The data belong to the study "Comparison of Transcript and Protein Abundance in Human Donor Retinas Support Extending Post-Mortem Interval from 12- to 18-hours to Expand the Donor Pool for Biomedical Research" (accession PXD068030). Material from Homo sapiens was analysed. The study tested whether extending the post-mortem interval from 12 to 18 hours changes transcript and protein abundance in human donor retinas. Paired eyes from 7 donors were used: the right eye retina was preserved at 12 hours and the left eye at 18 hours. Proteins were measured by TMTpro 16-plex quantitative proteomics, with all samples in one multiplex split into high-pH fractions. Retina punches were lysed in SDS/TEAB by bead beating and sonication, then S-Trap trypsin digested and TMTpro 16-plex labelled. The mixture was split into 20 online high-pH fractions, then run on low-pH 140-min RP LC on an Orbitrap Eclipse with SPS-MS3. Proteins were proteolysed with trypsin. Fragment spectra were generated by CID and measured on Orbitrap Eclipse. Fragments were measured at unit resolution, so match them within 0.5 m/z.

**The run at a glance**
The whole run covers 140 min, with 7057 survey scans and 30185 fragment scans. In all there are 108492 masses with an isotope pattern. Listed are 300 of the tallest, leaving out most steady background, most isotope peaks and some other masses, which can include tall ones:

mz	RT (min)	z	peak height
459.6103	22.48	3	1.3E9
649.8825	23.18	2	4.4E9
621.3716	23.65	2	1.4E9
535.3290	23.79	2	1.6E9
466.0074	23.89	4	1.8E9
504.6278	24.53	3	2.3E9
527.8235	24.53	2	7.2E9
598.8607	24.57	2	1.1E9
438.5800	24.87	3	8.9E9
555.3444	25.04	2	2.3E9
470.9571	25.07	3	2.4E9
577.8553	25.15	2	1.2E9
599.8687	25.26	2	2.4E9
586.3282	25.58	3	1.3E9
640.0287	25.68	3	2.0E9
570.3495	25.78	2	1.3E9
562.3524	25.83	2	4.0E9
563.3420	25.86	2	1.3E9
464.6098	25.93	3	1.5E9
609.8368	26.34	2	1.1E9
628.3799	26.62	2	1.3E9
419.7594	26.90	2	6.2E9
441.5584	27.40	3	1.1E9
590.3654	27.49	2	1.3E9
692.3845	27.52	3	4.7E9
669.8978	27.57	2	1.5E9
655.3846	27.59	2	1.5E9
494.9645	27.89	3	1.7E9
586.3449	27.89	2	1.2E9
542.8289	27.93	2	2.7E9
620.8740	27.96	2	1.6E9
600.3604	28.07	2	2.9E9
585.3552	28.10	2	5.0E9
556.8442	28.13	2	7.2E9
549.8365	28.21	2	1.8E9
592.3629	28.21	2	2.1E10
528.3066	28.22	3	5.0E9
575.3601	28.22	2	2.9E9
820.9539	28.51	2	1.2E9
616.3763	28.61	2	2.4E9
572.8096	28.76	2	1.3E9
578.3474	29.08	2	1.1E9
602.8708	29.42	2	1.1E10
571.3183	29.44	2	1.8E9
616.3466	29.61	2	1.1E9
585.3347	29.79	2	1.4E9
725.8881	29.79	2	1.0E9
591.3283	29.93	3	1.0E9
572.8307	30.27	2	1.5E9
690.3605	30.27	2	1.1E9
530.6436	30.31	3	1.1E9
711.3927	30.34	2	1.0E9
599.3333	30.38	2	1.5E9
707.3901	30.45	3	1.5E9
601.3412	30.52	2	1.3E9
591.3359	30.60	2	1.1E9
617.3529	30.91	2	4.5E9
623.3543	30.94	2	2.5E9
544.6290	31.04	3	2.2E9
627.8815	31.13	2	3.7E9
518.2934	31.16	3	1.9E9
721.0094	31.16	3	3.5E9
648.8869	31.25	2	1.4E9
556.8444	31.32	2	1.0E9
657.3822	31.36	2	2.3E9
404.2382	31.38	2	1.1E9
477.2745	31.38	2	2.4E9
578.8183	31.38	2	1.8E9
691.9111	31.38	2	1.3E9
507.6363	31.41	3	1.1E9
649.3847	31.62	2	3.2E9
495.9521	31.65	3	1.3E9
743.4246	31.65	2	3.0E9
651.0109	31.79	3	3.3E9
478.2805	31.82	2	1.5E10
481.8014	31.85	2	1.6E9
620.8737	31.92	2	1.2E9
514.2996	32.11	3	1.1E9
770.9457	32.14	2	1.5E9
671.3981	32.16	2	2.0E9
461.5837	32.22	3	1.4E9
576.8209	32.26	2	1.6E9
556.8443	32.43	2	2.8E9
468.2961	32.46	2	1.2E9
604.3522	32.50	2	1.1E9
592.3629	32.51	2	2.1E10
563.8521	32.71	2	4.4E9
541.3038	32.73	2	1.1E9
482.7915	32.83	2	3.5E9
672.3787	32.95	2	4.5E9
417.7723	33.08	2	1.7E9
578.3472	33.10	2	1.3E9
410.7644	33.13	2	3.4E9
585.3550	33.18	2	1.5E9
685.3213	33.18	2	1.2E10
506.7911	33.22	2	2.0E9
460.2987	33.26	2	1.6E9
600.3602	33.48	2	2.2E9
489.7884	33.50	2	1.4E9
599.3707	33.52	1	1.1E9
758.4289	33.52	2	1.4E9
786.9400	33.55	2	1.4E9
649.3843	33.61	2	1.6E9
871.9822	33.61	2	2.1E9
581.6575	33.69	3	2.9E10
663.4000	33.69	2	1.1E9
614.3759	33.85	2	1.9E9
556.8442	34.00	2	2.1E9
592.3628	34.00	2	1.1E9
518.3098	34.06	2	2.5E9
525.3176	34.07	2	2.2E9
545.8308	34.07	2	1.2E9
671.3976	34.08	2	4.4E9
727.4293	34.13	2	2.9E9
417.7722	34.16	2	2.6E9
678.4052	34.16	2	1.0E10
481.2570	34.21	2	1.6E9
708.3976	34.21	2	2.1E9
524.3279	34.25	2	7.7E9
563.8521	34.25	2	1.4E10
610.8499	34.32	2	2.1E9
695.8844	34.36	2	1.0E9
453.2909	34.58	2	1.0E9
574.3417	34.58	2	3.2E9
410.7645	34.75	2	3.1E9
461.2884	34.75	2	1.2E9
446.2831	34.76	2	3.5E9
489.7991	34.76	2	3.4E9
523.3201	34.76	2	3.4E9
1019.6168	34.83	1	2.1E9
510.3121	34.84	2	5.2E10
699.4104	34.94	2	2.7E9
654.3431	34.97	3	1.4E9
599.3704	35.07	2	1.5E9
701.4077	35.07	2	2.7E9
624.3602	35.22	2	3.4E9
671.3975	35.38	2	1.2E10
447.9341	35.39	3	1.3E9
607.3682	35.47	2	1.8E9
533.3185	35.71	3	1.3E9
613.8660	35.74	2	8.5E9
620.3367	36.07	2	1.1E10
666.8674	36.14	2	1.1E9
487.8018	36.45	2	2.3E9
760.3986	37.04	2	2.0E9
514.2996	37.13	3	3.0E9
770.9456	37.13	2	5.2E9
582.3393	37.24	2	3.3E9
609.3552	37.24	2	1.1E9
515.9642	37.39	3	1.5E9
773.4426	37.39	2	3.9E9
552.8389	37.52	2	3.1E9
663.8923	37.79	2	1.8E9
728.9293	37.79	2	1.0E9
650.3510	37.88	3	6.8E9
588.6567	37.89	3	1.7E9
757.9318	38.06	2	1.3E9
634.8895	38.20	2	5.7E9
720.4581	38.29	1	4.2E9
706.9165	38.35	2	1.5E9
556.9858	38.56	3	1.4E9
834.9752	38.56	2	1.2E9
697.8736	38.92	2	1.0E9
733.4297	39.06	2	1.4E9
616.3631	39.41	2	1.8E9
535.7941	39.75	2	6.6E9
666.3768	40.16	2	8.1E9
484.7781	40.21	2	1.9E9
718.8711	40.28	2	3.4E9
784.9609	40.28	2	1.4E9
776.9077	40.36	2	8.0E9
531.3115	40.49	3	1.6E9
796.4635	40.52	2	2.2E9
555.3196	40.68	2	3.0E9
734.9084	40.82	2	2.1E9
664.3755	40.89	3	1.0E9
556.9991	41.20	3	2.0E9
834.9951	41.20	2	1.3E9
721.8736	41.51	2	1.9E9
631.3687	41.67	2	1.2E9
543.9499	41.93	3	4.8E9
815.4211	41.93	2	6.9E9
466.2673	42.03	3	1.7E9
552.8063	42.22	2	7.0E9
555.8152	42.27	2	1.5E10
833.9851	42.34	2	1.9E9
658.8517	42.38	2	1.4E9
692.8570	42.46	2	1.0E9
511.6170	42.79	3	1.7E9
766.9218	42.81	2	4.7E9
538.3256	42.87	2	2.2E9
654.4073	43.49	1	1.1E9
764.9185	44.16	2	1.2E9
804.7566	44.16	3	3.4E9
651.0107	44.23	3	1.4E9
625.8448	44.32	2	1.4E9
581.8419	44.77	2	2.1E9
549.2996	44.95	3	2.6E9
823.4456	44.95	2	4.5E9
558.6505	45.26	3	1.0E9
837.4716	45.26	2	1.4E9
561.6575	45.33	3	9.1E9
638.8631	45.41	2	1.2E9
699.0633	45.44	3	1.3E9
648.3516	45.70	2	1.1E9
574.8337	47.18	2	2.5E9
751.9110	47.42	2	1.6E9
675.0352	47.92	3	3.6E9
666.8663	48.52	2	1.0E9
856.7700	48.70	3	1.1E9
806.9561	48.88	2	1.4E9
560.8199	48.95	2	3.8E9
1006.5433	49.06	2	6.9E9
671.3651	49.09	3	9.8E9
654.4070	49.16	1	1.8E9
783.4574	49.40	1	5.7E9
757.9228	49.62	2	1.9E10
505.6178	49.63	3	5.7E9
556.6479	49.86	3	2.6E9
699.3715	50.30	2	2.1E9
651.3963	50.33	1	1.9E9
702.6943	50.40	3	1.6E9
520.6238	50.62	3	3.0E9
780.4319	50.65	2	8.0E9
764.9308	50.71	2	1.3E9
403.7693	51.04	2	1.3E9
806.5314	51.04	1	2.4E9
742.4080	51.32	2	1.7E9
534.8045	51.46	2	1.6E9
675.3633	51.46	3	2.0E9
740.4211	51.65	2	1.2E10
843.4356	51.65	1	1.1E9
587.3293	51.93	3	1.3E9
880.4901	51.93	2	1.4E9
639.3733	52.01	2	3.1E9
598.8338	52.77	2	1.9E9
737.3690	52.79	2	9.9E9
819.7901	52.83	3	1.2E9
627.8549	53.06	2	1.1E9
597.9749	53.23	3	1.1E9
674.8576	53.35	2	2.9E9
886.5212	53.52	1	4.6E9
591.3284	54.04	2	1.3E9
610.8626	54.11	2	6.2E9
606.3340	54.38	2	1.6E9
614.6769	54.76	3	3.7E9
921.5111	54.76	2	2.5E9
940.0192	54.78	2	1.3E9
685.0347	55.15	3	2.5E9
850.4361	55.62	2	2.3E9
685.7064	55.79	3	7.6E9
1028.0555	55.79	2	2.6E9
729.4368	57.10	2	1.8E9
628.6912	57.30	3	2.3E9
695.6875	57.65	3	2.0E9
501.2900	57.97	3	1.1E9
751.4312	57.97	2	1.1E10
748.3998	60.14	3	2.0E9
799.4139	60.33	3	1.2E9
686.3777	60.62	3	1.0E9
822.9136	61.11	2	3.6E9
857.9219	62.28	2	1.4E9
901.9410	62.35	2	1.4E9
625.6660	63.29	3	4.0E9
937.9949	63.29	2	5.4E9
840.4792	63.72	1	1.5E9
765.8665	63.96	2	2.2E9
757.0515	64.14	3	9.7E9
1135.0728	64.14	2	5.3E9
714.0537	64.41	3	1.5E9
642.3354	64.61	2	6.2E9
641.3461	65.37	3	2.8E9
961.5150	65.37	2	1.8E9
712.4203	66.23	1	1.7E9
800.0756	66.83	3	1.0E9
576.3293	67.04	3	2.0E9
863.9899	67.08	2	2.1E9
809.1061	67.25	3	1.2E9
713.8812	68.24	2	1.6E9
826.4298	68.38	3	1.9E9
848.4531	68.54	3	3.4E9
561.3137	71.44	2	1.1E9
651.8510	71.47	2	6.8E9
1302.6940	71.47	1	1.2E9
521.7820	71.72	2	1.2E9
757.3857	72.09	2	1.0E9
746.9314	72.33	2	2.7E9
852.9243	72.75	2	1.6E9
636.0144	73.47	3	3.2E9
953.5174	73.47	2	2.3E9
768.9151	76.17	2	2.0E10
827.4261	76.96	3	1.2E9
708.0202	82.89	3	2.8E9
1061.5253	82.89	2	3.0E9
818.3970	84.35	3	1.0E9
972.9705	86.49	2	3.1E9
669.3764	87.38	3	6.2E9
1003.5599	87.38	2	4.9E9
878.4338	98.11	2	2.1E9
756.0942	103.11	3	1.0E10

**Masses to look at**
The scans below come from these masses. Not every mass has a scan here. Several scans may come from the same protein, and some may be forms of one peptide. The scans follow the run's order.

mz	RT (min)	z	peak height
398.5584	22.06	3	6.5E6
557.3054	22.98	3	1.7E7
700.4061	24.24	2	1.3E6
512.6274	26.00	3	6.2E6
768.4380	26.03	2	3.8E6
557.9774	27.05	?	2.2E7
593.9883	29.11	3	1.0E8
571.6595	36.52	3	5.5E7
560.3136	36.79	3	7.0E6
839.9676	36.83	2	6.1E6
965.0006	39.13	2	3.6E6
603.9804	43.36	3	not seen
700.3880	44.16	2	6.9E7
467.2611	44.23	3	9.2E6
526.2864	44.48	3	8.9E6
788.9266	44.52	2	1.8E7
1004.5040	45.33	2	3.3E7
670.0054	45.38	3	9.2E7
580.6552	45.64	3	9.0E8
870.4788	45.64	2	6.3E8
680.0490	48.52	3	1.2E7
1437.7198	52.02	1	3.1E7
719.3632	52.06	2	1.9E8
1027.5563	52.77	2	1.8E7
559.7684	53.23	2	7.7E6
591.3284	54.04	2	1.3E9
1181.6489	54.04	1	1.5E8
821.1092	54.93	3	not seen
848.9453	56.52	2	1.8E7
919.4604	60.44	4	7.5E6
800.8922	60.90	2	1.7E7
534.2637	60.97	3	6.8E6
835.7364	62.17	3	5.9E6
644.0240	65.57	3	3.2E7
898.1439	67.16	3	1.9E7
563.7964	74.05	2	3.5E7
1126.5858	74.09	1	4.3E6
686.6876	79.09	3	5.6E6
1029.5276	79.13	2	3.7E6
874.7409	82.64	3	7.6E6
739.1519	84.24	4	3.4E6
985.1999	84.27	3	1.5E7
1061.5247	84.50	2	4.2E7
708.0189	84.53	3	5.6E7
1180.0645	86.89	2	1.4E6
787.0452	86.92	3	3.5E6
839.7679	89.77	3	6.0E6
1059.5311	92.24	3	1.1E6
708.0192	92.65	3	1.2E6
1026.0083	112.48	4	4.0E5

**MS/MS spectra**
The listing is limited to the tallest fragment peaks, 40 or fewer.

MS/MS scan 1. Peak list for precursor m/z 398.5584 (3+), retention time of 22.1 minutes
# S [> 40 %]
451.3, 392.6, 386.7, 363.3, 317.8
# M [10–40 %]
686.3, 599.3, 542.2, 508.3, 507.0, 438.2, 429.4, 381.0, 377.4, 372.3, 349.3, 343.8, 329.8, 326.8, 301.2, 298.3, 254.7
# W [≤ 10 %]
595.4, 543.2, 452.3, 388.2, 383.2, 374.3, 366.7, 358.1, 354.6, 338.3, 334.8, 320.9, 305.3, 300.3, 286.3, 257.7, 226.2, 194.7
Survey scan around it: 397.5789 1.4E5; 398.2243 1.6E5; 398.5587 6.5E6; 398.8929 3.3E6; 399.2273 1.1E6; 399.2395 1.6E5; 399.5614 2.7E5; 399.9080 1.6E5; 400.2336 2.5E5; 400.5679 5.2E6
Assignments: 451.3 -> y1, 226.2 -> y1++, 508.3 -> y2, 254.7 -> y2++, 595.4 -> y3, 298.3 -> y3++, 326.8 -> y4++, 383.2 -> y5++, 301.2 -> b2, 542.2 -> b4, 599.3 -> b5, 300.3 -> b5++, 686.3 -> b6, 343.8 -> b6++, 372.3 -> b7++, 317.8 -> y4-H2O++, 374.3 -> y5-H2O++, 507.0 -> y7-H2O++, 334.8 -> b6-H2O++, 363.3 -> b7-H2O++, 392.6 -> precursor-H2O+++, 452.3 -> y1 isotope, 543.2 -> b4 isotope
Peptide: YHQIGSGK[TMTpro]
Estimated confidence: 0.99

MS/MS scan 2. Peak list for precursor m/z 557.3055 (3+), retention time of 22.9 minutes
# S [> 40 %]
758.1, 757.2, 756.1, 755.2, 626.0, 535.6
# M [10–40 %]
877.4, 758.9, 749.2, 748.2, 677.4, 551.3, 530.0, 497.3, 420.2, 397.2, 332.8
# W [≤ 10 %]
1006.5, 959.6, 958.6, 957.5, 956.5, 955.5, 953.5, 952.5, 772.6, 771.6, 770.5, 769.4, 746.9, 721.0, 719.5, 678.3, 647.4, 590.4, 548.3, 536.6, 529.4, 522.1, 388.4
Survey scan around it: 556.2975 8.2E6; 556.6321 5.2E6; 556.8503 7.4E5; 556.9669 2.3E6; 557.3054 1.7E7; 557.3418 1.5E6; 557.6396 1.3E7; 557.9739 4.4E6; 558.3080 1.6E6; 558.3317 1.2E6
Assignments: 332.8 -> y3++, 397.2 -> y4++, 497.3 -> y6++, 626.0 -> y9++, 420.2 -> b1, 548.3 -> b3, 677.4 -> b4, 877.4 -> b6, 1006.5 -> b7, 647.4 -> y3-NH3, 748.2 -> b9++ or b5, 551.3 -> precursor-H2O+++, 678.3 -> b4 isotope
Peptide: [TMTpro]-DAGEAEEGK[TMTpro]R
Estimated confidence: 0.99

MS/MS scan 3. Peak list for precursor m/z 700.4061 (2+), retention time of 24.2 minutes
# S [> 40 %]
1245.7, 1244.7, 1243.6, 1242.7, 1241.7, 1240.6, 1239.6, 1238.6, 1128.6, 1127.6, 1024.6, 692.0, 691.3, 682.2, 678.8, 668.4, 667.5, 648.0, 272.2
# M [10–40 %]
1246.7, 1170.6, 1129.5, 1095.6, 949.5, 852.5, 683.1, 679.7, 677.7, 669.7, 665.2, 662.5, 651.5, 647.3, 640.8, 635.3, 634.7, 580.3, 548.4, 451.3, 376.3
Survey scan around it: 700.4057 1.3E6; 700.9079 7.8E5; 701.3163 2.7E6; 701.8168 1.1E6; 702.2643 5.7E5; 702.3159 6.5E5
Assignments: 451.3 -> y1, 580.3 -> y2, 651.5 -> y3, 852.5 -> y5, 1024.6 -> y7, 376.3 -> b1, 548.4 -> b3, 635.3 -> b4, 949.5 -> b7, 691.3 -> precursor-H2O++
Peptide: [TMTpro]-ATASNAEK[TMTpro]
Estimated confidence: 0.99

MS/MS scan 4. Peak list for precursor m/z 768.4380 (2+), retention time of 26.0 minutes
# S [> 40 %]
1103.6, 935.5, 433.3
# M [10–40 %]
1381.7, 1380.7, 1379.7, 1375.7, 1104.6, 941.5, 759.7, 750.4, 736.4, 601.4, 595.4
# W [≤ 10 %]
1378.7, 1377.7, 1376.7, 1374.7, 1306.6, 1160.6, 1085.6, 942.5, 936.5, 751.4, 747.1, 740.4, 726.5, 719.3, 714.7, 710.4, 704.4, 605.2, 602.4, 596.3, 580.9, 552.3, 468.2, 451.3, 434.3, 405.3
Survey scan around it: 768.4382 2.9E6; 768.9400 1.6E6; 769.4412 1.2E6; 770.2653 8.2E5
Assignments: 451.3 -> y1, 595.4 -> y3, 710.4 -> y4, 935.5 -> y6, 468.2 -> y6++, 1103.6 -> y8, 552.3 -> y8++, 433.3 -> b1, 601.4 -> b3, 941.5 -> b6, 405.3 -> a1, 759.7 -> precursor-H2O++, 596.3 -> y3 isotope, 602.4 -> b3 isotope, 936.5 -> y6 isotope, 942.5 -> b6 isotope, 1104.6 -> y8 isotope
Peptide: [TMTpro]-QPAPQDSGK[TMTpro]
Estimated confidence: 0.99

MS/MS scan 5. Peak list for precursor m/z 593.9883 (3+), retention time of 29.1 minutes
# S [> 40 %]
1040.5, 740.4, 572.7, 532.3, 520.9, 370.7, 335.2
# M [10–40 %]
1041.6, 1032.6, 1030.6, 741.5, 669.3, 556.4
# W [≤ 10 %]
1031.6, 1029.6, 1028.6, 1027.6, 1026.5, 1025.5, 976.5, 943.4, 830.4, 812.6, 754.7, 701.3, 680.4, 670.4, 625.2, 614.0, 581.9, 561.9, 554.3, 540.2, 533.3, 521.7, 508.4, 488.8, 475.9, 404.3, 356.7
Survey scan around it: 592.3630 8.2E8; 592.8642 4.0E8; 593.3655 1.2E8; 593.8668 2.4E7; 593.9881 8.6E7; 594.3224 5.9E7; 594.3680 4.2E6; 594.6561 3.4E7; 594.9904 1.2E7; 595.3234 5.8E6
Assignments: 554.3 -> y5, 701.3 -> y6, 830.4 -> y7, 943.4 -> y8, 1040.5 -> y9, 520.9 -> y9++, 556.4 -> y10++, 404.3 -> b1, 532.3 -> b2, 669.3 -> b3, 335.2 -> b3++, 740.4 -> b4, 370.7 -> b4++, 475.9 -> b6++, 614.0 -> b8++, 533.3 -> b2 isotope, 670.4 -> b3 isotope, 741.5 -> b4 isotope, 1041.6 -> y9 isotope
Peptide: [TMTpro]-VQHAPLEM[Oxidation]GPQPR
Estimated confidence: 0.99

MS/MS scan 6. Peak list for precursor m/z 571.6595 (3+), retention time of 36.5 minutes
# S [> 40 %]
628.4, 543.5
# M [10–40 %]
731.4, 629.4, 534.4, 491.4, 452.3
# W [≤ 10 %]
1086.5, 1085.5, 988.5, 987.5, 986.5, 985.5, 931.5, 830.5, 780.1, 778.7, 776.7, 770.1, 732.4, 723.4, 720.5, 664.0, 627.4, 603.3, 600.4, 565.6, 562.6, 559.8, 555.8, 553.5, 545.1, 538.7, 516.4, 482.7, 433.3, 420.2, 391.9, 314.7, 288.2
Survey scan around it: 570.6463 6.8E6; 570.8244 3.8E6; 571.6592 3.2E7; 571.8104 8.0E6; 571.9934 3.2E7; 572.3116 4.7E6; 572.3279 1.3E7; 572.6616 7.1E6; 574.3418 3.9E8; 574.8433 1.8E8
Assignments: 516.4 -> y4, 731.4 -> y6, 830.5 -> y7, 931.5 -> y8, 988.5 -> y9, 1085.5 -> y10, 543.5 -> y10++, 491.4 -> b2, 628.4 -> b3, 314.7 -> b3++, 391.9 -> b5++, 555.8 -> b8++, 664.0 -> b10++, 720.5 -> b11++, 770.1 -> b12++, 534.4 -> y10-H2O++, 600.4 -> a3, 629.4 -> b3 isotope, 732.4 -> y6 isotope, 1086.5 -> y10 isotope
Peptide: [TMTpro]-SVHPGTVQSELVR
Estimated confidence: 0.99

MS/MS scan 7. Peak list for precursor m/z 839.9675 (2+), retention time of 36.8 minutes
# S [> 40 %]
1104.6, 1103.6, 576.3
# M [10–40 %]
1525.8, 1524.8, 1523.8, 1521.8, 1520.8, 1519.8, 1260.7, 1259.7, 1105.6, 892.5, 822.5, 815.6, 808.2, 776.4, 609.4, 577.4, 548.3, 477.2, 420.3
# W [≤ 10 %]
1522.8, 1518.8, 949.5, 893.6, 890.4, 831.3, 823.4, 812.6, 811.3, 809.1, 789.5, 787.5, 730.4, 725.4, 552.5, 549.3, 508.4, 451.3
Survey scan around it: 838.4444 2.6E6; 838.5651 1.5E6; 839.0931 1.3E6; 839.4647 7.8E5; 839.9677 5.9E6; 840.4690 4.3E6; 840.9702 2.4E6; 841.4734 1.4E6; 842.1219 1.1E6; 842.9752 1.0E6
Assignments: 451.3 -> y1, 508.4 -> y2, 609.4 -> y3, 892.5 -> y6, 949.5 -> y7, 1103.6 -> y9, 552.5 -> y9++, 1259.7 -> y11, 420.3 -> b1, 477.2 -> b2, 576.3 -> b3, 730.4 -> b5, 787.5 -> b6, 548.3 -> a3, 831.3 -> precursor-H2O++, 577.4 -> b3 isotope, 893.6 -> y6 isotope, 1104.6 -> y9 isotope
Peptide: [TMTpro]-DGVPGGPGETGK[TMTpro]
Estimated confidence: 0.99

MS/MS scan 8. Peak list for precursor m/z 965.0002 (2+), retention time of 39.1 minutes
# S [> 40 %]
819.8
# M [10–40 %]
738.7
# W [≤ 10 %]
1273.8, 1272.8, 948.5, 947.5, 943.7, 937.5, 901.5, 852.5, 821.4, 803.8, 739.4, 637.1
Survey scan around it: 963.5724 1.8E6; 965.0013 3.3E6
Assignments: -
Peptide: unassigned

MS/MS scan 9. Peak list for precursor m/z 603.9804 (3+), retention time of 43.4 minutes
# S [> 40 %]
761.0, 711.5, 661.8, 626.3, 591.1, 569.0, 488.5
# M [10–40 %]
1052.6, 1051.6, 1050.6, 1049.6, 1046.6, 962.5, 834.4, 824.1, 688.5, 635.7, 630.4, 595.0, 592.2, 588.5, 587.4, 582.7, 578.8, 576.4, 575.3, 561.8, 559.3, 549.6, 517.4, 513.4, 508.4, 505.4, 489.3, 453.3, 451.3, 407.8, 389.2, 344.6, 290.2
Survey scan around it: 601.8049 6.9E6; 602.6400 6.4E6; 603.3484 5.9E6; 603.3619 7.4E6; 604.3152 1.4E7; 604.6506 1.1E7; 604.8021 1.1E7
Assignments: 290.2 -> y2, 389.2 -> y3, 559.3 -> y5, 630.4 -> y6, 834.4 -> y8, 453.3 -> y9++, 962.5 -> y10, 561.8 -> y11++, 575.3 -> b3, 688.5 -> b4, 517.4 -> b8++, 591.1 -> b9++, 626.3 -> b10++, 661.8 -> b11++, 711.5 -> b12++, 761.0 -> b13++, 508.4 -> b8-H2O++, 488.5 -> b7++ or y4
Peptide: [TMTpro]-AAQLC[Carbamidomethyl]GAGM[Oxidation]AAVVDR
Estimated confidence: 0.99

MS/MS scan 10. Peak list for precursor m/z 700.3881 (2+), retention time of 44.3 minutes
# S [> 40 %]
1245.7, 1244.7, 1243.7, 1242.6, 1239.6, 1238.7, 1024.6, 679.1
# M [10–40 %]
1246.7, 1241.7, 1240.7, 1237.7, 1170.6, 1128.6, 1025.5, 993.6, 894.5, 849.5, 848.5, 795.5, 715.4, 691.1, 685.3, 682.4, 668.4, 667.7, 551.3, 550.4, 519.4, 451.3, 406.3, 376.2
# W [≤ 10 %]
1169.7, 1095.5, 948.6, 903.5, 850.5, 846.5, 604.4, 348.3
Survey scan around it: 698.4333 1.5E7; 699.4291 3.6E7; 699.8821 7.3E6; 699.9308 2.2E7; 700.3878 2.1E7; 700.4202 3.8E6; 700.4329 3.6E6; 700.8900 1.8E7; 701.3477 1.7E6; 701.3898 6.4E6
Assignments: 685.3 -> y6, 1024.6 -> y9, 376.2 -> b1, 715.4 -> b4, 846.5 -> b5, 903.5 -> b6, 1128.6 -> b8, 668.4 -> y6-NH3, 348.3 -> a1, 1025.5 -> y9 isotope
Peptide: [TMTpro]-APLEMGPQPR
Estimated confidence: 0.99

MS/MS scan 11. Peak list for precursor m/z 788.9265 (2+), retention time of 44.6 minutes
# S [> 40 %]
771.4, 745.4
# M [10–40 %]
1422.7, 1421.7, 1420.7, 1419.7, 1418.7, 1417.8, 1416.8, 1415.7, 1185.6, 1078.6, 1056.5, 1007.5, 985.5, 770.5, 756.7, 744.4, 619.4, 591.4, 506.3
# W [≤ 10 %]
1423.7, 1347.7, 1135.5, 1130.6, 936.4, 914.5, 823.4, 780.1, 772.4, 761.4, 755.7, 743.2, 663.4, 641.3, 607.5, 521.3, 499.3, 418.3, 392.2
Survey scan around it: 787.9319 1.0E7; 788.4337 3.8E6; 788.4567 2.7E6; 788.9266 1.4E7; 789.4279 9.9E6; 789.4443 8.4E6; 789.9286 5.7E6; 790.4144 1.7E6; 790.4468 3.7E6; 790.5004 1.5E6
Assignments: 499.3 -> y5, 641.3 -> y7, 914.5 -> y9, 985.5 -> y10, 1056.5 -> y11, 1185.6 -> y12, 392.2 -> b1, 521.3 -> b2, 663.4 -> b4, 823.4 -> b5, 936.4 -> b6, 1007.5 -> b7, 1078.6 -> b8, 1135.5 -> b9, 780.1 -> precursor-H2O++
Peptide: [TMTpro]-SEAAC[Carbamidomethyl]LAAGPGIR
Estimated confidence: 0.99

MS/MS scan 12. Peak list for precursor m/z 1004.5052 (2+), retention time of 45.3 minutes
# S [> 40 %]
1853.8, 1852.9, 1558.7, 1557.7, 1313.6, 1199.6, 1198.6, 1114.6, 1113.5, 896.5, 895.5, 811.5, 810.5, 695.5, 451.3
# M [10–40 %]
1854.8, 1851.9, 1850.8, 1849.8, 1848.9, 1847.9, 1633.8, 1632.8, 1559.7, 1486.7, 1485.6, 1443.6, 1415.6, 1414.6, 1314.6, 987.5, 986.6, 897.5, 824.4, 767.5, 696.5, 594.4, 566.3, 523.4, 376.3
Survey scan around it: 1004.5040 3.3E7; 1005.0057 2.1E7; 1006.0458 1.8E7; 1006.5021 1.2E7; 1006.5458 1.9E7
Assignments: 451.3 -> y1, 824.4 -> y4, 895.5 -> y5, 1198.6 -> y8, 1313.6 -> y9, 1414.6 -> y10, 1485.6 -> y11, 1632.8 -> y12, 376.3 -> b1, 523.4 -> b2, 594.4 -> b3, 810.5 -> b5, 1113.5 -> b8, 1557.7 -> b12, 566.3 -> y2 or a3, 695.5 -> y3 or b4, 811.5 -> b5 isotope, 896.5 -> y5 isotope, 1114.6 -> b8 isotope, 1199.6 -> y8 isotope, 1314.6 -> y9 isotope, 1415.6 -> y10 isotope, 1558.7 -> b12 isotope
Peptide: [TMTpro]-AFATDSTDAEEDK[TMTpro]
Estimated confidence: 0.99

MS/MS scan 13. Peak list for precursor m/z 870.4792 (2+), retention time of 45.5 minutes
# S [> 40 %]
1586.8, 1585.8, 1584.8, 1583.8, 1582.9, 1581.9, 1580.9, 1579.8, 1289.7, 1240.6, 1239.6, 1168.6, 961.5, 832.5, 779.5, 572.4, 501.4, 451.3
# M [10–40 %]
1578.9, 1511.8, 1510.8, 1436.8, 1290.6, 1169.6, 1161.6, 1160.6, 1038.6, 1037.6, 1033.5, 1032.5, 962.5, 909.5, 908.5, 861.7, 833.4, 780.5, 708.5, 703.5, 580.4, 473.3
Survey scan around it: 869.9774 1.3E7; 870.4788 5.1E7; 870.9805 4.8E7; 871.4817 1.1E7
Assignments: 451.3 -> y1, 580.4 -> y2, 708.5 -> y3, 779.5 -> y4, 908.5 -> y5, 1037.6 -> y6, 1168.6 -> y7, 1239.6 -> y8, 501.4 -> b2, 572.4 -> b3, 703.5 -> b4, 832.5 -> b5, 961.5 -> b6, 1032.5 -> b7, 1160.6 -> b8, 1289.7 -> b9, 473.3 -> a2, 861.7 -> precursor-H2O++, 780.5 -> y4 isotope, 909.5 -> y5 isotope, 962.5 -> b6 isotope, 1033.5 -> b7 isotope, 1038.6 -> y6 isotope, 1161.6 -> b8 isotope, 1169.6 -> y7 isotope, 1240.6 -> y8 isotope, 1290.6 -> b9 isotope
Peptide: [TMTpro]-PVAMEEAQEK[TMTpro]
Estimated confidence: 0.99

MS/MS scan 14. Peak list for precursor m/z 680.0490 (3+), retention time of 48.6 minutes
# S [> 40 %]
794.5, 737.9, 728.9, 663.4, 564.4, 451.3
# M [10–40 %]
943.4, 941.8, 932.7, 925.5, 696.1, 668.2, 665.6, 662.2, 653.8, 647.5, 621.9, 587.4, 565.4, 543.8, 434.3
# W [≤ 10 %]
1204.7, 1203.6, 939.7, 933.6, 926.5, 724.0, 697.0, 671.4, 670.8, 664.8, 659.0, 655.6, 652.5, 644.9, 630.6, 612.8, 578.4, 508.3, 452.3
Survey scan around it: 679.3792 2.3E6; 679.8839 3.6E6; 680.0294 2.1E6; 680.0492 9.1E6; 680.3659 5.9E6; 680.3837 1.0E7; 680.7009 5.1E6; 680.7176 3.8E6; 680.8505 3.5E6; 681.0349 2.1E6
Assignments: 451.3 -> y1, 564.4 -> y2, 508.3 -> b6++, 543.8 -> b7++, 587.4 -> b8++, 630.6 -> b9++, 737.9 -> b11++, 794.5 -> b12++, 434.3 -> y1-NH3, 578.4 -> b8-H2O++, 621.9 -> b9-H2O++, 728.9 -> b11-H2O++, 452.3 -> y1 isotope, 565.4 -> y2 isotope
Peptide: [TMTpro]-HEDTN[Deamidated]LASSTIIK[TMTpro]
Estimated confidence: 0.90

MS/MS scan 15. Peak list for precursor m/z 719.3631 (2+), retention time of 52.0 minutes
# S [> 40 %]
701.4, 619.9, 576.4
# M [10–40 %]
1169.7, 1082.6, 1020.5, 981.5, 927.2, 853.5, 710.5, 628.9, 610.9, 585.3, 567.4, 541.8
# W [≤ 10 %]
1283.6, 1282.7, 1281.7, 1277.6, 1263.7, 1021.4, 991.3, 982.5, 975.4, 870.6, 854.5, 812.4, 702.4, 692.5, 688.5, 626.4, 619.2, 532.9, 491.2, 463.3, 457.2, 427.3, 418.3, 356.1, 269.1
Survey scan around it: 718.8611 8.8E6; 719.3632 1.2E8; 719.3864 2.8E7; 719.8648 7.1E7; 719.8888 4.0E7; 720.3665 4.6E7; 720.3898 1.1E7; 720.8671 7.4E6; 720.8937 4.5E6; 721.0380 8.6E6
Assignments: 269.1 -> y2, 356.1 -> y3, 457.2 -> y4, 585.3 -> y5, 812.4 -> y8, 975.4 -> y9, 463.3 -> b2, 626.4 -> b3, 853.5 -> b6, 981.5 -> b7, 1082.6 -> b8, 1169.7 -> b9, 710.5 -> precursor-H2O++, 854.5 -> b6 isotope, 982.5 -> b7 isotope
Peptide: [TMTpro]-SAYGGLQTSSY
Estimated confidence: 0.99

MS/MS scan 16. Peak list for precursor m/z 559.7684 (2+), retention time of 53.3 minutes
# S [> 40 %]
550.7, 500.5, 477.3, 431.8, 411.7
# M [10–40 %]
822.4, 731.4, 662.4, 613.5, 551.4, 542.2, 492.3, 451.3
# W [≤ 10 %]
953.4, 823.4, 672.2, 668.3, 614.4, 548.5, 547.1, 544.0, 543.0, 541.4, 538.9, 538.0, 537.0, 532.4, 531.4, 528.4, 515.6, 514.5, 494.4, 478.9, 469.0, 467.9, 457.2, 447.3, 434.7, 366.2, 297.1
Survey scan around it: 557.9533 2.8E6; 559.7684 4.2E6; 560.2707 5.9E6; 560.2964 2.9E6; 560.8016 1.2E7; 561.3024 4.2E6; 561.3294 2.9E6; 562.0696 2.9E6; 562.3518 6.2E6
Assignments: 297.1 -> y2, 457.2 -> y3, 672.2 -> y5, 447.3 -> b2, 662.4 -> b4, 822.4 -> b5, 953.4 -> b6, 550.7 -> precursor-H2O++, 823.4 -> b5 isotope
Peptide: [TMTpro]-AASQC[Carbamidomethyl]MF
Estimated confidence: 0.95

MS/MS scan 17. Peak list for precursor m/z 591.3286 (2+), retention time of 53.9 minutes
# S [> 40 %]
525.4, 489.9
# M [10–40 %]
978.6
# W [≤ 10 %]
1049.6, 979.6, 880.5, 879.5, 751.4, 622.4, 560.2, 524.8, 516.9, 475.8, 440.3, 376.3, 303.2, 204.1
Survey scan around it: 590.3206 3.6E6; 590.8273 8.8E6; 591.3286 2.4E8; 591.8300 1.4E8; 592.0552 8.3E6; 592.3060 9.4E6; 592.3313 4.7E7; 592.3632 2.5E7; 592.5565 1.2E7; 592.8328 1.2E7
Assignments: 204.1 -> y2, 303.2 -> y3, 376.3 -> b1, 622.4 -> b3, 751.4 -> b4, 879.5 -> b5, 978.6 -> b6, 1049.6 -> b7, 880.5 -> b5 isotope, 979.6 -> b6 isotope
Peptide: [TMTpro]-AFVEQVAN
Estimated confidence: 0.90

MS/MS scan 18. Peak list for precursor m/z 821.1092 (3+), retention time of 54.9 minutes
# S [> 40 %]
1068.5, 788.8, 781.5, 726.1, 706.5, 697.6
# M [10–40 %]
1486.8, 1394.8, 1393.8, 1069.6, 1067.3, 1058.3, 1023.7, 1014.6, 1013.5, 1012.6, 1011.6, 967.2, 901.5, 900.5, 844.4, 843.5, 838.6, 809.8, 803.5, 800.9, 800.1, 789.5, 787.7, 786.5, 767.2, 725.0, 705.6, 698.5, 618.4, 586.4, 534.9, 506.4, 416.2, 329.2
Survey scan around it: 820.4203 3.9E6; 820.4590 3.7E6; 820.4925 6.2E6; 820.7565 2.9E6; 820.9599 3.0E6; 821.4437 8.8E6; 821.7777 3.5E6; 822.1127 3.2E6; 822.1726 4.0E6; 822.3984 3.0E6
Assignments: 329.2 -> y3, 416.2 -> y4, 586.4 -> y6, 900.5 -> y9, 1013.5 -> y10, 1393.8 -> y14, 697.6 -> y14++, 726.1 -> y15++, 838.6 -> y18++, 618.4 -> b4, 786.5 -> b6, 1011.6 -> b9, 506.4 -> b9++, 1068.5 -> b10, 534.9 -> b10++, 725.0 -> b14++, 781.5 -> b15++, 967.2 -> b19++, 1023.7 -> b20++, 1067.3 -> b21++, 1058.3 -> b21-H2O++, 809.8 -> y17++ or b16++, 843.5 -> y8 or b7, 901.5 -> y9 isotope, 1012.6 -> b9 isotope, 1014.6 -> y10 isotope, 1069.6 -> b10 isotope, 1394.8 -> y14 isotope
Peptide: [TMTpro]-GAQGPAGPAGPP[Oxidation]GLIGEQGISGPR
Estimated confidence: 0.35

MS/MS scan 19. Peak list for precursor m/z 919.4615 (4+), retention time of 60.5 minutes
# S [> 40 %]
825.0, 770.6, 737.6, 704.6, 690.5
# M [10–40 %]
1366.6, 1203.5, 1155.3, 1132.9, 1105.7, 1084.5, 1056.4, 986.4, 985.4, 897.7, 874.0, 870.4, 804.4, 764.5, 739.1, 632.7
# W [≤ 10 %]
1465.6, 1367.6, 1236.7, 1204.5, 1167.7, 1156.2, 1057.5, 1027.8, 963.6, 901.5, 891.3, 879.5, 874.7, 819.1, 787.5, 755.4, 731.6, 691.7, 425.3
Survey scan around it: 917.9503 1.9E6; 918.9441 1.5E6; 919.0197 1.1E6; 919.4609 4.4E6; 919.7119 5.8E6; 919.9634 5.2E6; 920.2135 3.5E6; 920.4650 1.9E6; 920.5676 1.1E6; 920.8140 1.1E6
Assignments: 425.3 -> y3, 755.4 -> y6, 870.4 -> y7, 985.4 -> y8, 1056.4 -> y9, 1203.5 -> y10, 1366.6 -> y11, 1465.6 -> y12, 690.5 -> b9++, 739.1 -> b10++, 787.5 -> b11++, 963.6 -> b15++, 1027.8 -> b16++, 1105.7 -> b18++, 1155.3 -> b19++, 1236.7 -> b20++ or a8, 986.4 -> y8 isotope, 1057.5 -> y9 isotope, 1204.5 -> y10 isotope, 1367.6 -> y11 isotope
Peptide: [TMTpro]-GGAVGGEK[TMTpro]DPPPPGTQGVVYFADDDNTYSR
Estimated confidence: 0.90

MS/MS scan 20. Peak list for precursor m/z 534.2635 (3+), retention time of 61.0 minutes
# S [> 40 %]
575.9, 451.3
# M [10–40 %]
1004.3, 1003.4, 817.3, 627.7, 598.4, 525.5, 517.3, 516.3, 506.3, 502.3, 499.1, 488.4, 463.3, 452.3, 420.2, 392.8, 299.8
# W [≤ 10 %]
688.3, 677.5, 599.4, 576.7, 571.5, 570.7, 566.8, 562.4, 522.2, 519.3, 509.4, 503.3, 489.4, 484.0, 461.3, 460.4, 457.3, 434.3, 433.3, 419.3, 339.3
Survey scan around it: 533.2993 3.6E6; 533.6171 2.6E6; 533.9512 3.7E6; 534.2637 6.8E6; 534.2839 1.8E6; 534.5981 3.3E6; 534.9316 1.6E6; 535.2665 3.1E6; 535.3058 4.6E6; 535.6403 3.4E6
Assignments: 451.3 -> y1, 598.4 -> y2, 299.8 -> y2++, 392.8 -> y3++, 457.3 -> y4++, 522.2 -> y5++, 688.3 -> b6, 817.3 -> b7, 1003.4 -> b8, 502.3 -> b8++, 575.9 -> b9++, 433.3 -> y1-H2O, 566.8 -> b9-H2O++, 452.3 -> y1 isotope, 599.4 -> y2 isotope, 1004.3 -> b8 isotope
Peptide: NMQNAEEWFK[TMTpro]
Estimated confidence: 0.99

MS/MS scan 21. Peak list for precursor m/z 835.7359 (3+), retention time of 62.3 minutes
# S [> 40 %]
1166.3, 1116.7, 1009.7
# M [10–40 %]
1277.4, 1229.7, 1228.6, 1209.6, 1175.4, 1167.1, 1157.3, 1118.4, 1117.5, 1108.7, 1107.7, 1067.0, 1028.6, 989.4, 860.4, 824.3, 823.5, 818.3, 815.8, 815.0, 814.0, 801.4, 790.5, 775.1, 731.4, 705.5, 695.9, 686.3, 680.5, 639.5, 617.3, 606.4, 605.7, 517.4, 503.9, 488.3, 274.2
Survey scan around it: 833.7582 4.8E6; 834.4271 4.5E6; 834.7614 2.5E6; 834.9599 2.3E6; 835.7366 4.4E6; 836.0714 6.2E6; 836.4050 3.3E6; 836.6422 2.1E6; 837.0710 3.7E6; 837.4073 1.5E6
Assignments: 274.2 -> y2, 488.3 -> y4, 617.3 -> y5, 731.4 -> y6, 860.4 -> y7, 989.4 -> y8, 1277.4 -> y10, 639.5 -> y10++, 695.9 -> y11++, 517.4 -> b2, 680.5 -> b3, 1028.6 -> b6, 1228.6 -> b8, 823.5 -> b11++, 1009.7 -> b14++, 1067.0 -> b15++, 1116.7 -> b16++, 1166.3 -> b17++, 1107.7 -> b16-H2O++, 1229.7 -> b8 isotope
Peptide: [TMTpro]-LVYSTC[Carbamidomethyl]SLC[Carbamidomethyl]QEENEDVVR
Estimated confidence: 0.99

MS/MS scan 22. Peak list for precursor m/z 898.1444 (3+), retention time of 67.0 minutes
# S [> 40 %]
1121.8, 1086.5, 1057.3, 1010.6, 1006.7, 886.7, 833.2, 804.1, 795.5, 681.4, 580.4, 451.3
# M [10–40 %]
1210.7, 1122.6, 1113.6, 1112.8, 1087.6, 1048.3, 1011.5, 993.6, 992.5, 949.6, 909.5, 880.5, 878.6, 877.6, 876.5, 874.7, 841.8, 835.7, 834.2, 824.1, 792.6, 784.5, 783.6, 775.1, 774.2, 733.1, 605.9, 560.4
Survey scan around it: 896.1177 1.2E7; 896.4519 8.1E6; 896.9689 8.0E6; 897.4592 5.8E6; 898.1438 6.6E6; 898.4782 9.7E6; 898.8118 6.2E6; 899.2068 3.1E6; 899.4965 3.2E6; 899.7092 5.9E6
Assignments: 451.3 -> y1, 580.4 -> y2, 681.4 -> y3, 795.5 -> y4, 909.5 -> y5, 1010.6 -> y6, 1210.7 -> y8, 605.9 -> y8++, 804.1 -> y12++, 876.5 -> b7, 1086.5 -> b9, 792.6 -> b14++, 841.8 -> b15++, 949.6 -> b17++, 1006.7 -> b18++, 1057.3 -> b19++, 1121.8 -> b20++, 992.5 -> y6-H2O, 1011.5 -> y6 isotope, 1087.6 -> b9 isotope
Peptide: EIYFHGEPIPVTVTVTNNTEK[TMTpro]
Estimated confidence: 0.99

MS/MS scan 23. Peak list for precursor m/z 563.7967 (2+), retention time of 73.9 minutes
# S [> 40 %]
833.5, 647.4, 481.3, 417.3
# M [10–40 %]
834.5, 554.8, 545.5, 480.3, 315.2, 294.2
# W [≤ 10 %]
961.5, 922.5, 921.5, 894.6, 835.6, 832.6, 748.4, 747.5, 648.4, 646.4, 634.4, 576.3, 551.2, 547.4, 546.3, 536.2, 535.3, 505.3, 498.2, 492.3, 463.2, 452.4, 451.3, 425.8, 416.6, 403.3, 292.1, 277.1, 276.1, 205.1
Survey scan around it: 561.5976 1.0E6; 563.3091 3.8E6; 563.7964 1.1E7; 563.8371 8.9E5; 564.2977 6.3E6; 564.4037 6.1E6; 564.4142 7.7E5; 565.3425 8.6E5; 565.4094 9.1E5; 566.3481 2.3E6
Assignments: 294.2 -> y2, 480.3 -> y3, 551.2 -> y4, 505.3 -> b2, 576.3 -> b3, 647.4 -> b4, 833.5 -> b5, 961.5 -> b6, 276.1 -> y2-H2O, 463.2 -> y3-NH3, 554.8 -> precursor-H2O++, 648.4 -> b4 isotope, 834.5 -> b5 isotope
Peptide: [TMTpro]-AEAAWQF
Estimated confidence: 0.99

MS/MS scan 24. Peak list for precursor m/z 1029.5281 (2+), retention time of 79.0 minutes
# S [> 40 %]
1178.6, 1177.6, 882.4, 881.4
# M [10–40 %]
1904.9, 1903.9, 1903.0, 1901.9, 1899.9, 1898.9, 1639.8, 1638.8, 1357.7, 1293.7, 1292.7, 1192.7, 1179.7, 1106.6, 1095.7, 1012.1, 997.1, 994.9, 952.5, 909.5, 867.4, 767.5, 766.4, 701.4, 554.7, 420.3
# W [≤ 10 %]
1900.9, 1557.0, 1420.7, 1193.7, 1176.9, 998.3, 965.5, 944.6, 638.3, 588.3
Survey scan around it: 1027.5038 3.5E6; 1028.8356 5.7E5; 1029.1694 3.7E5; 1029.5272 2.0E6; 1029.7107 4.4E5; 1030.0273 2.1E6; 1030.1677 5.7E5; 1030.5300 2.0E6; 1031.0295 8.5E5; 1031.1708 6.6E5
Assignments: 588.3 -> y6, 701.4 -> y7, 1106.6 -> y10, 1177.6 -> y11, 1292.7 -> y12, 1420.7 -> y13, 1638.8 -> y15, 420.3 -> b1, 638.3 -> b3, 766.4 -> b4, 881.4 -> b5, 952.5 -> b6, 1357.7 -> b9, 767.5 -> b4 isotope, 882.4 -> b5 isotope, 1178.6 -> y11 isotope, 1293.7 -> y12 isotope
Peptide: [TMTpro]-DAFQN[Deamidated]AYLELGGLGER
Estimated confidence: 0.90

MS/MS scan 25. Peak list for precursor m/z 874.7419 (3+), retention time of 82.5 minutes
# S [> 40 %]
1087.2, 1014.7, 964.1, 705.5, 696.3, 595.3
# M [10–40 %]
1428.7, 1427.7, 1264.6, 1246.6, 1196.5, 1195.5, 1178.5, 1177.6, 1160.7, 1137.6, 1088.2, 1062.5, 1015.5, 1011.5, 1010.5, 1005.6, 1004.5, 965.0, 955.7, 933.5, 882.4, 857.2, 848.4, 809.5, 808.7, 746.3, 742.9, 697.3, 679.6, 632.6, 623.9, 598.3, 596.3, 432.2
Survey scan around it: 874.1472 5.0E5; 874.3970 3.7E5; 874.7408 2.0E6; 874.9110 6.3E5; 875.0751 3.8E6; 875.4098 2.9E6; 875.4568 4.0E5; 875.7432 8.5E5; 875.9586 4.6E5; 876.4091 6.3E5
Assignments: 432.2 -> y3, 595.3 -> y4, 696.3 -> y5, 882.4 -> y6, 1010.5 -> y7, 1195.5 -> y9, 598.3 -> y9++, 933.5 -> b5, 1062.5 -> b6, 1177.6 -> b7, 1264.6 -> b8, 1427.7 -> b9, 742.9 -> b10++, 964.1 -> b13++, 1014.7 -> b14++, 1160.7 -> b16++, 1246.6 -> b8-H2O, 705.5 -> b9-H2O++, 1005.6 -> b14-H2O++, 1087.2 -> b15-H2O++, 596.3 -> y4 isotope, 697.3 -> y5 isotope, 1011.5 -> y7 isotope, 1178.5 -> b7 isotope, 1196.5 -> y9 isotope, 1428.7 -> b9 isotope
Peptide: [TMTpro]-WIN[Deamidated]DVEDSYGQQWTYEQR
Estimated confidence: 0.90

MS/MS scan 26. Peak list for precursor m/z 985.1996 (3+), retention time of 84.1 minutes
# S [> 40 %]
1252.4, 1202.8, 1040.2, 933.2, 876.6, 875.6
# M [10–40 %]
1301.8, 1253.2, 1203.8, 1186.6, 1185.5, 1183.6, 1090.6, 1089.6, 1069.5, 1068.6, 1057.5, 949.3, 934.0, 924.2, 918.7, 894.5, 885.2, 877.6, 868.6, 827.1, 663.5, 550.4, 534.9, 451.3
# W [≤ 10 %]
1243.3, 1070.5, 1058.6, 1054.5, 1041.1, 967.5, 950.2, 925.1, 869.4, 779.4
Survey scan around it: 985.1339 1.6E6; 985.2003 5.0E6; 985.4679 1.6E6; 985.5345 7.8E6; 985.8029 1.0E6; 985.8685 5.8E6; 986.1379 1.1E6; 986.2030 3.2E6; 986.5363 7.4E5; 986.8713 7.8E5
Assignments: 451.3 -> y1, 550.4 -> y2, 663.5 -> y3, 875.6 -> y5, 1089.6 -> y7, 1301.8 -> y9, 885.2 -> y14++, 949.3 -> y15++, 1057.5 -> b9, 1185.5 -> b10, 827.1 -> b15++, 933.2 -> b17++, 1040.2 -> b19++, 1252.4 -> b23++, 924.2 -> b17-H2O++, 1243.3 -> b23-H2O++, 1202.8 -> b22++ or y8, 1058.6 -> b9 isotope, 1090.6 -> y7 isotope, 1186.6 -> b10 isotope
Peptide: DYIDHVSQVQPVDGVVLVDPDLVK[TMTpro]
Estimated confidence: 0.90

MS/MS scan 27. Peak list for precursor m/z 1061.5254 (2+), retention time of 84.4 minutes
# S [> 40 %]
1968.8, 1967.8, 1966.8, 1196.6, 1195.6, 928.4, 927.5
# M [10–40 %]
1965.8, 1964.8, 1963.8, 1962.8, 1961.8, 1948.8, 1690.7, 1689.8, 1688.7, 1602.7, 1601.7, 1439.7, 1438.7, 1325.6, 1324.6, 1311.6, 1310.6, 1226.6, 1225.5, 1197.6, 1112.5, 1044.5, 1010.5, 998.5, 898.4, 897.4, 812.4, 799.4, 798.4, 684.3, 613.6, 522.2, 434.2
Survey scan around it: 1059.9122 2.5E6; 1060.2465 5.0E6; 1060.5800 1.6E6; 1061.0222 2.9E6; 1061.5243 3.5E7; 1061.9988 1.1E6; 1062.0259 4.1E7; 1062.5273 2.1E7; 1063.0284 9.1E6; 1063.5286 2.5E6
Assignments: 522.2 -> y4, 798.4 -> y6, 897.4 -> y7, 1010.5 -> y8, 1195.6 -> y10, 1310.6 -> y11, 1438.7 -> y12, 1601.7 -> y13, 1688.7 -> y14, 434.2 -> b1, 684.3 -> b3, 812.4 -> b4, 927.5 -> b5, 998.5 -> b6, 1112.5 -> b7, 1225.5 -> b8, 1324.6 -> b9, 799.4 -> y6 isotope, 928.4 -> b5 isotope, 1226.6 -> b8 isotope, 1325.6 -> b9 isotope, 1439.7 -> y12 isotope, 1602.7 -> y13 isotope
Peptide: [TMTpro]-ESYQDANLVFEEFAR
Estimated confidence: 0.99

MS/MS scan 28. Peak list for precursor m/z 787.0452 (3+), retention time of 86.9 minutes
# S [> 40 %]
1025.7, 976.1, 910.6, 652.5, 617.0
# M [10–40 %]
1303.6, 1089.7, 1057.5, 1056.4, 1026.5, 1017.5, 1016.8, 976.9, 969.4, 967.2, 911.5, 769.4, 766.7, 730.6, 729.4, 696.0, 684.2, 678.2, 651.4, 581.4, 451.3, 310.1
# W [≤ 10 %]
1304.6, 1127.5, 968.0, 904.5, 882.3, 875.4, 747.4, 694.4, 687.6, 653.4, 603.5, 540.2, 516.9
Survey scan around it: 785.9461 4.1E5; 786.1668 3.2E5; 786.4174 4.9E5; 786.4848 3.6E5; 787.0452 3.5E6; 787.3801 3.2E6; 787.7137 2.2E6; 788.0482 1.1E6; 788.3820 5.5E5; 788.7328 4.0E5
Assignments: 310.1 -> y2, 540.2 -> y4, 882.3 -> y7, 969.4 -> y8, 1056.4 -> y9, 1127.5 -> y10, 904.5 -> b5, 516.9 -> b6++, 581.4 -> b7++, 617.0 -> b8++, 1303.6 -> b9, 652.5 -> b9++, 696.0 -> b10++, 910.6 -> b14++, 976.1 -> b15++, 1025.7 -> b16++, 1089.7 -> b17++, 730.6 -> b11-H2O++, 967.2 -> b15-H2O++, 1016.8 -> b16-H2O++, 1057.5 -> y9 isotope, 1304.6 -> b9 isotope
Peptide: [TMTpro]-WVNEAQEAASSDNIMVQY
Estimated confidence: 0.90

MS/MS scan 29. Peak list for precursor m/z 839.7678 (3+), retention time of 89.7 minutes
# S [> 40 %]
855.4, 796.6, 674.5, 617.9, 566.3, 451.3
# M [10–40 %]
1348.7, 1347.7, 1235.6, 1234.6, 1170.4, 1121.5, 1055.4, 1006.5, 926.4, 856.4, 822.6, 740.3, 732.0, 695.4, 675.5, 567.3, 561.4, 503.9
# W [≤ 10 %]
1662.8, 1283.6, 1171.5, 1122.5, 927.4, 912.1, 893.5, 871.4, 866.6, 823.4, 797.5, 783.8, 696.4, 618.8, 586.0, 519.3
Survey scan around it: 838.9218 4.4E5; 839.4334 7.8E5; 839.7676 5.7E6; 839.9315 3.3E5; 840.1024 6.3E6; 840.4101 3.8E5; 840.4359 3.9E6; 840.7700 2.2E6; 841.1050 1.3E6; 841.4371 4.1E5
Assignments: 451.3 -> y1, 566.3 -> y2, 695.4 -> y3, 855.4 -> y4, 926.4 -> y5, 1055.4 -> y6, 1170.4 -> y7, 586.0 -> y7++, 1283.6 -> y8, 519.3 -> b2, 893.5 -> b6, 1006.5 -> b7, 503.9 -> b7++, 1121.5 -> b8, 561.4 -> b8++, 1234.6 -> b9, 617.9 -> b9++, 1347.7 -> b10, 674.5 -> b10++, 732.0 -> b11++, 796.6 -> b12++, 1662.8 -> b13, 912.1 -> b14++, 567.3 -> y2 isotope, 696.4 -> y3 isotope, 856.4 -> y4 isotope, 927.4 -> y5 isotope, 1122.5 -> b8 isotope, 1171.5 -> y7 isotope, 1235.6 -> b9 isotope, 1348.7 -> b10 isotope
Peptide: [TMTpro]-TISSEALDILDEAC[Carbamidomethyl]EDK[TMTpro]
Estimated confidence: 0.99

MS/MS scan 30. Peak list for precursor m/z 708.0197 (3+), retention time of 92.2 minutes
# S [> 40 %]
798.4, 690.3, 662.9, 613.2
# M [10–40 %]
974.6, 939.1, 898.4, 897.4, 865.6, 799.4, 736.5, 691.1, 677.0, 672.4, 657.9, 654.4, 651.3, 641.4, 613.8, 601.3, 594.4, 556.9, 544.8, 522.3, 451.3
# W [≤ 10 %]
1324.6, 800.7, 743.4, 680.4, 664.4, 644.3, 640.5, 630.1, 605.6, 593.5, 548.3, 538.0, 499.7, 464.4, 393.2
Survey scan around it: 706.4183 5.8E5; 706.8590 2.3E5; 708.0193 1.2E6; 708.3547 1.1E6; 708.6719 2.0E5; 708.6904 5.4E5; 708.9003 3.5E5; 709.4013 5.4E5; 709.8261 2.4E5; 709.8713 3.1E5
The same neutral mass as scan 27, in a different charge state, but 8 min later. Recurring here: that scan's b9, y4, y6 and y7.
Assignments: 393.2 -> y3, 522.3 -> y4, 651.3 -> y5, 798.4 -> y6, 897.4 -> y7, 464.4 -> b5++, 499.7 -> b6++, 556.9 -> b7++, 613.2 -> b8++, 1324.6 -> b9, 662.9 -> b9++, 736.5 -> b10++, 865.6 -> b12++, 939.1 -> b13++, 974.6 -> b14++, 799.4 -> y6 isotope, 898.4 -> y7 isotope
Peptide: [TMTpro]-ESYQDANLVFEEFAR
Estimated confidence: 0.90

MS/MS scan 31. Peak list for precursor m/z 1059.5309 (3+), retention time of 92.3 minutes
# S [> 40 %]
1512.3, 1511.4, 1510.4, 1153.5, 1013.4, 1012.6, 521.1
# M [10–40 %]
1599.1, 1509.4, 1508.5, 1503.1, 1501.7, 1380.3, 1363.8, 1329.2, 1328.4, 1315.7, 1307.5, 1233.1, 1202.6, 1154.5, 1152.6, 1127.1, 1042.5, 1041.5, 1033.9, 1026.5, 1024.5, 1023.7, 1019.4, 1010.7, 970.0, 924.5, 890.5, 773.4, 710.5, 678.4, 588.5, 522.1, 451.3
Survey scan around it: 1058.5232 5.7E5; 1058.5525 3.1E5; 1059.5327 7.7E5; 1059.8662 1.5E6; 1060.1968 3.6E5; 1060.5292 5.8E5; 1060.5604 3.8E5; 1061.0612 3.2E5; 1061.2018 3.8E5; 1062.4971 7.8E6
Assignments: 451.3 -> y1, 678.4 -> y3, 1153.5 -> y7, 710.5 -> y9++, 1127.1 -> y16++, 1380.3 -> y20++, 924.5 -> b5, 1152.6 -> b7, 1012.6 -> b14++, 1307.5 -> b19++, 1363.8 -> b20++, 1019.4 -> b6-H2O, 1154.5 -> y7 isotope
Peptide: [TMTpro]-LVEYDIDEVVYDEDSPYQNIK[TMTpro] and a sodium ion in place of a proton (+21.982 Da), position not fixed by the fragments
Estimated confidence: 0.40

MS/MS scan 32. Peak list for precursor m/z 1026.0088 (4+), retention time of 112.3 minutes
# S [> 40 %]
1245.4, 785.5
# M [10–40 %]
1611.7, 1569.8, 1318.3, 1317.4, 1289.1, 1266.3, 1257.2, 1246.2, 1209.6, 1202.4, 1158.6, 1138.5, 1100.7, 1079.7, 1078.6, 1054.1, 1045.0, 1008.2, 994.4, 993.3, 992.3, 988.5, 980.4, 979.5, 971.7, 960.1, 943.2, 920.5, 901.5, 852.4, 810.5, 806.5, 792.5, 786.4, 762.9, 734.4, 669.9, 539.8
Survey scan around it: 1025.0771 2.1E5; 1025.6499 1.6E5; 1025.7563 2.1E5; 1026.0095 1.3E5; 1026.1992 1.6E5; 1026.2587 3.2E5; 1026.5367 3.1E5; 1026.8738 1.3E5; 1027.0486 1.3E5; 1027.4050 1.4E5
Assignments: 1569.8 -> y15, 785.5 -> y15++, 1054.1 -> y20++, 1245.4 -> y24++, 1289.1 -> y25++, 1317.4 -> y26++, 979.5 -> b7, 1078.6 -> b8, 1209.6 -> b9, 1611.7 -> b13, 806.5 -> b13++, 1266.3 -> b22++, 1257.2 -> b22-H2O++, 852.4 -> a6, 980.4 -> b7 isotope, 1079.7 -> b8 isotope
Peptide: [TMTpro]-SNTDSAVVMEEGSPGEVPVLVEPPGLEDVEAALGMDR isolated at M+1
Estimated confidence: 0.90

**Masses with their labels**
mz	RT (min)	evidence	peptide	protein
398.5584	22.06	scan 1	YHQIGSGK[TMTpro]	HNRNPDL
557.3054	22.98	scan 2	[TMTpro]-DAGEAEEGK[TMTpro]R	SAG
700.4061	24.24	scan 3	[TMTpro]-ATASNAEK[TMTpro]	TSC2 (or a close relative)
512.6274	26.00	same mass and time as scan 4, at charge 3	[TMTpro]-QPAPQDSGK[TMTpro]	SAG
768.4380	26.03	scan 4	[TMTpro]-QPAPQDSGK[TMTpro]	SAG
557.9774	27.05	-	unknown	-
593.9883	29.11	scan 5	[TMTpro]-VQHAPLEM[Oxidation]GPQPR	SAG
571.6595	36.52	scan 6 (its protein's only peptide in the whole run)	[TMTpro]-SVHPGTVQSELVR	RDH11 (rests on one peptide)
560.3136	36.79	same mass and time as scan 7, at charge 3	[TMTpro]-DGVPGGPGETGK[TMTpro]	COL6A3
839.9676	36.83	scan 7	[TMTpro]-DGVPGGPGETGK[TMTpro]	COL6A3
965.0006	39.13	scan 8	unknown	-
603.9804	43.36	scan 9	[TMTpro]-AAQLC[Carbamidomethyl]GAGM[Oxidation]AAVVDR	HK2
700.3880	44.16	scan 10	[TMTpro]-APLEMGPQPR	SAG
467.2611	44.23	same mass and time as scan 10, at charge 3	[TMTpro]-APLEMGPQPR	SAG
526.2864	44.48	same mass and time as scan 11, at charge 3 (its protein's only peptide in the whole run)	[TMTpro]-SEAAC[Carbamidomethyl]LAAGPGIR	ATRN (rests on one peptide)
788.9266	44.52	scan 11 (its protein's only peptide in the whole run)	[TMTpro]-SEAAC[Carbamidomethyl]LAAGPGIR	ATRN (rests on one peptide)
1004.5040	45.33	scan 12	[TMTpro]-AFATDSTDAEEDK[TMTpro]	SAG
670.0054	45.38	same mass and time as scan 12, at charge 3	[TMTpro]-AFATDSTDAEEDK[TMTpro]	SAG
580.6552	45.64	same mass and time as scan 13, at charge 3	[TMTpro]-PVAMEEAQEK[TMTpro]	SAG
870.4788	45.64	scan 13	[TMTpro]-PVAMEEAQEK[TMTpro]	SAG
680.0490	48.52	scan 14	[TMTpro]-HEDTN[Deamidated]LASSTIIK[TMTpro]	SAG
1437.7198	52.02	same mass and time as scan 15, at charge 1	[TMTpro]-SAYGGLQTSSY	NEFL
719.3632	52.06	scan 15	[TMTpro]-SAYGGLQTSSY	NEFL
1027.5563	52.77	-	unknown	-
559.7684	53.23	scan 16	[TMTpro]-AASQC[Carbamidomethyl]MF	PDZD8
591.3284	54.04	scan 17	[TMTpro]-AFVEQVAN	SAG
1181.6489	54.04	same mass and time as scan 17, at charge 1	[TMTpro]-AFVEQVAN	SAG
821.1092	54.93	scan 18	[TMTpro]-GAQGPAGPAGPP[Oxidation]GLIGEQGISGPR (only a guess)	COL6A3, if the peptide is right
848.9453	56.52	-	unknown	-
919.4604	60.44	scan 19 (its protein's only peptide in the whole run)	[TMTpro]-GGAVGGEK[TMTpro]DPPPPGTQGVVYFADDDNTYSR	B3GAT3 (rests on one peptide)
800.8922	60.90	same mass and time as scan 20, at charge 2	NMQNAEEWFK[TMTpro]	NEFL
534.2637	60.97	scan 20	NMQNAEEWFK[TMTpro]	NEFL
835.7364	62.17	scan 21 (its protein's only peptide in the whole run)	[TMTpro]-LVYSTC[Carbamidomethyl]SLC[Carbamidomethyl]QEENEDVVR	NSUN5 (rests on one peptide)
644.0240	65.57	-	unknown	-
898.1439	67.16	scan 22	EIYFHGEPIPVTVTVTNNTEK[TMTpro]	SAG
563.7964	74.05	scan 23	[TMTpro]-AEAAWQF	SAG
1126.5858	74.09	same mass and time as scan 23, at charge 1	[TMTpro]-AEAAWQF	SAG
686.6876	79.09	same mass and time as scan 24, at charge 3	[TMTpro]-DAFQN[Deamidated]AYLELGGLGER	ATP1A1
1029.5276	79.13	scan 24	[TMTpro]-DAFQN[Deamidated]AYLELGGLGER	ATP1A1
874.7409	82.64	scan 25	[TMTpro]-WIN[Deamidated]DVEDSYGQQWTYEQR	ATP1A1
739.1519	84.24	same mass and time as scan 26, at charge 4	DYIDHVSQVQPVDGVVLVDPDLVK[TMTpro]	SAG
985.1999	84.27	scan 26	DYIDHVSQVQPVDGVVLVDPDLVK[TMTpro]	SAG
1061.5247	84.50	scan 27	[TMTpro]-ESYQDANLVFEEFAR	SAG
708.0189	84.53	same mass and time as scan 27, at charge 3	[TMTpro]-ESYQDANLVFEEFAR	SAG
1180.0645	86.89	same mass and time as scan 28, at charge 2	[TMTpro]-WVNEAQEAASSDNIMVQY	COPG1
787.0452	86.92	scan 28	[TMTpro]-WVNEAQEAASSDNIMVQY	COPG1
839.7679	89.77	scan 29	[TMTpro]-TISSEALDILDEAC[Carbamidomethyl]EDK[TMTpro]	RICTOR
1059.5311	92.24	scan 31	[TMTpro]-LVEYDIDEVVYDEDSPYQNIK[TMTpro] with a sodium ion in place of a proton (+21.982 Da) (unlocalised) (only a guess)	SMS, if the peptide is right
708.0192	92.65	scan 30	[TMTpro]-ESYQDANLVFEEFAR	SAG
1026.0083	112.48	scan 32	[TMTpro]-SNTDSAVVMEEGSPGEVPVLVEPPGLEDVEAALGMDR isolated at M+1	TSC2 (or a close relative)

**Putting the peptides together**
- Scans 2, 4, 5, 10, 12, 13, 14, 17, 22, 23, 26, 27 and 30: 12 peptides of S-arrestin (SAG, P10523). These scans cover residues 34-57, 137-145, 155-167, 181-200, 216-236, 243-250, 262-271, 305-317, 370-384 and 389-398 of its 405 residues.
- Scans 3 and 32: 2 peptides of Isoform 4 of Tuberin (TSC2, P49815-4). These scans cover residues 1269-1305 and 1461-1468 of its 1784 residues. Each could also come from a close relative.
- Scans 15 and 20: 2 peptides of Neurofilament light polypeptide (NEFL, P07196). These scans cover residues 272-281 and 422-432 of its 543 residues.
- Scans 24 and 25: 2 peptides of Sodium/potassium-transporting ATPase subunit alpha-1 (ATP1A1, P05023). These scans cover residues 536-551 and 894-911 of its 1023 residues.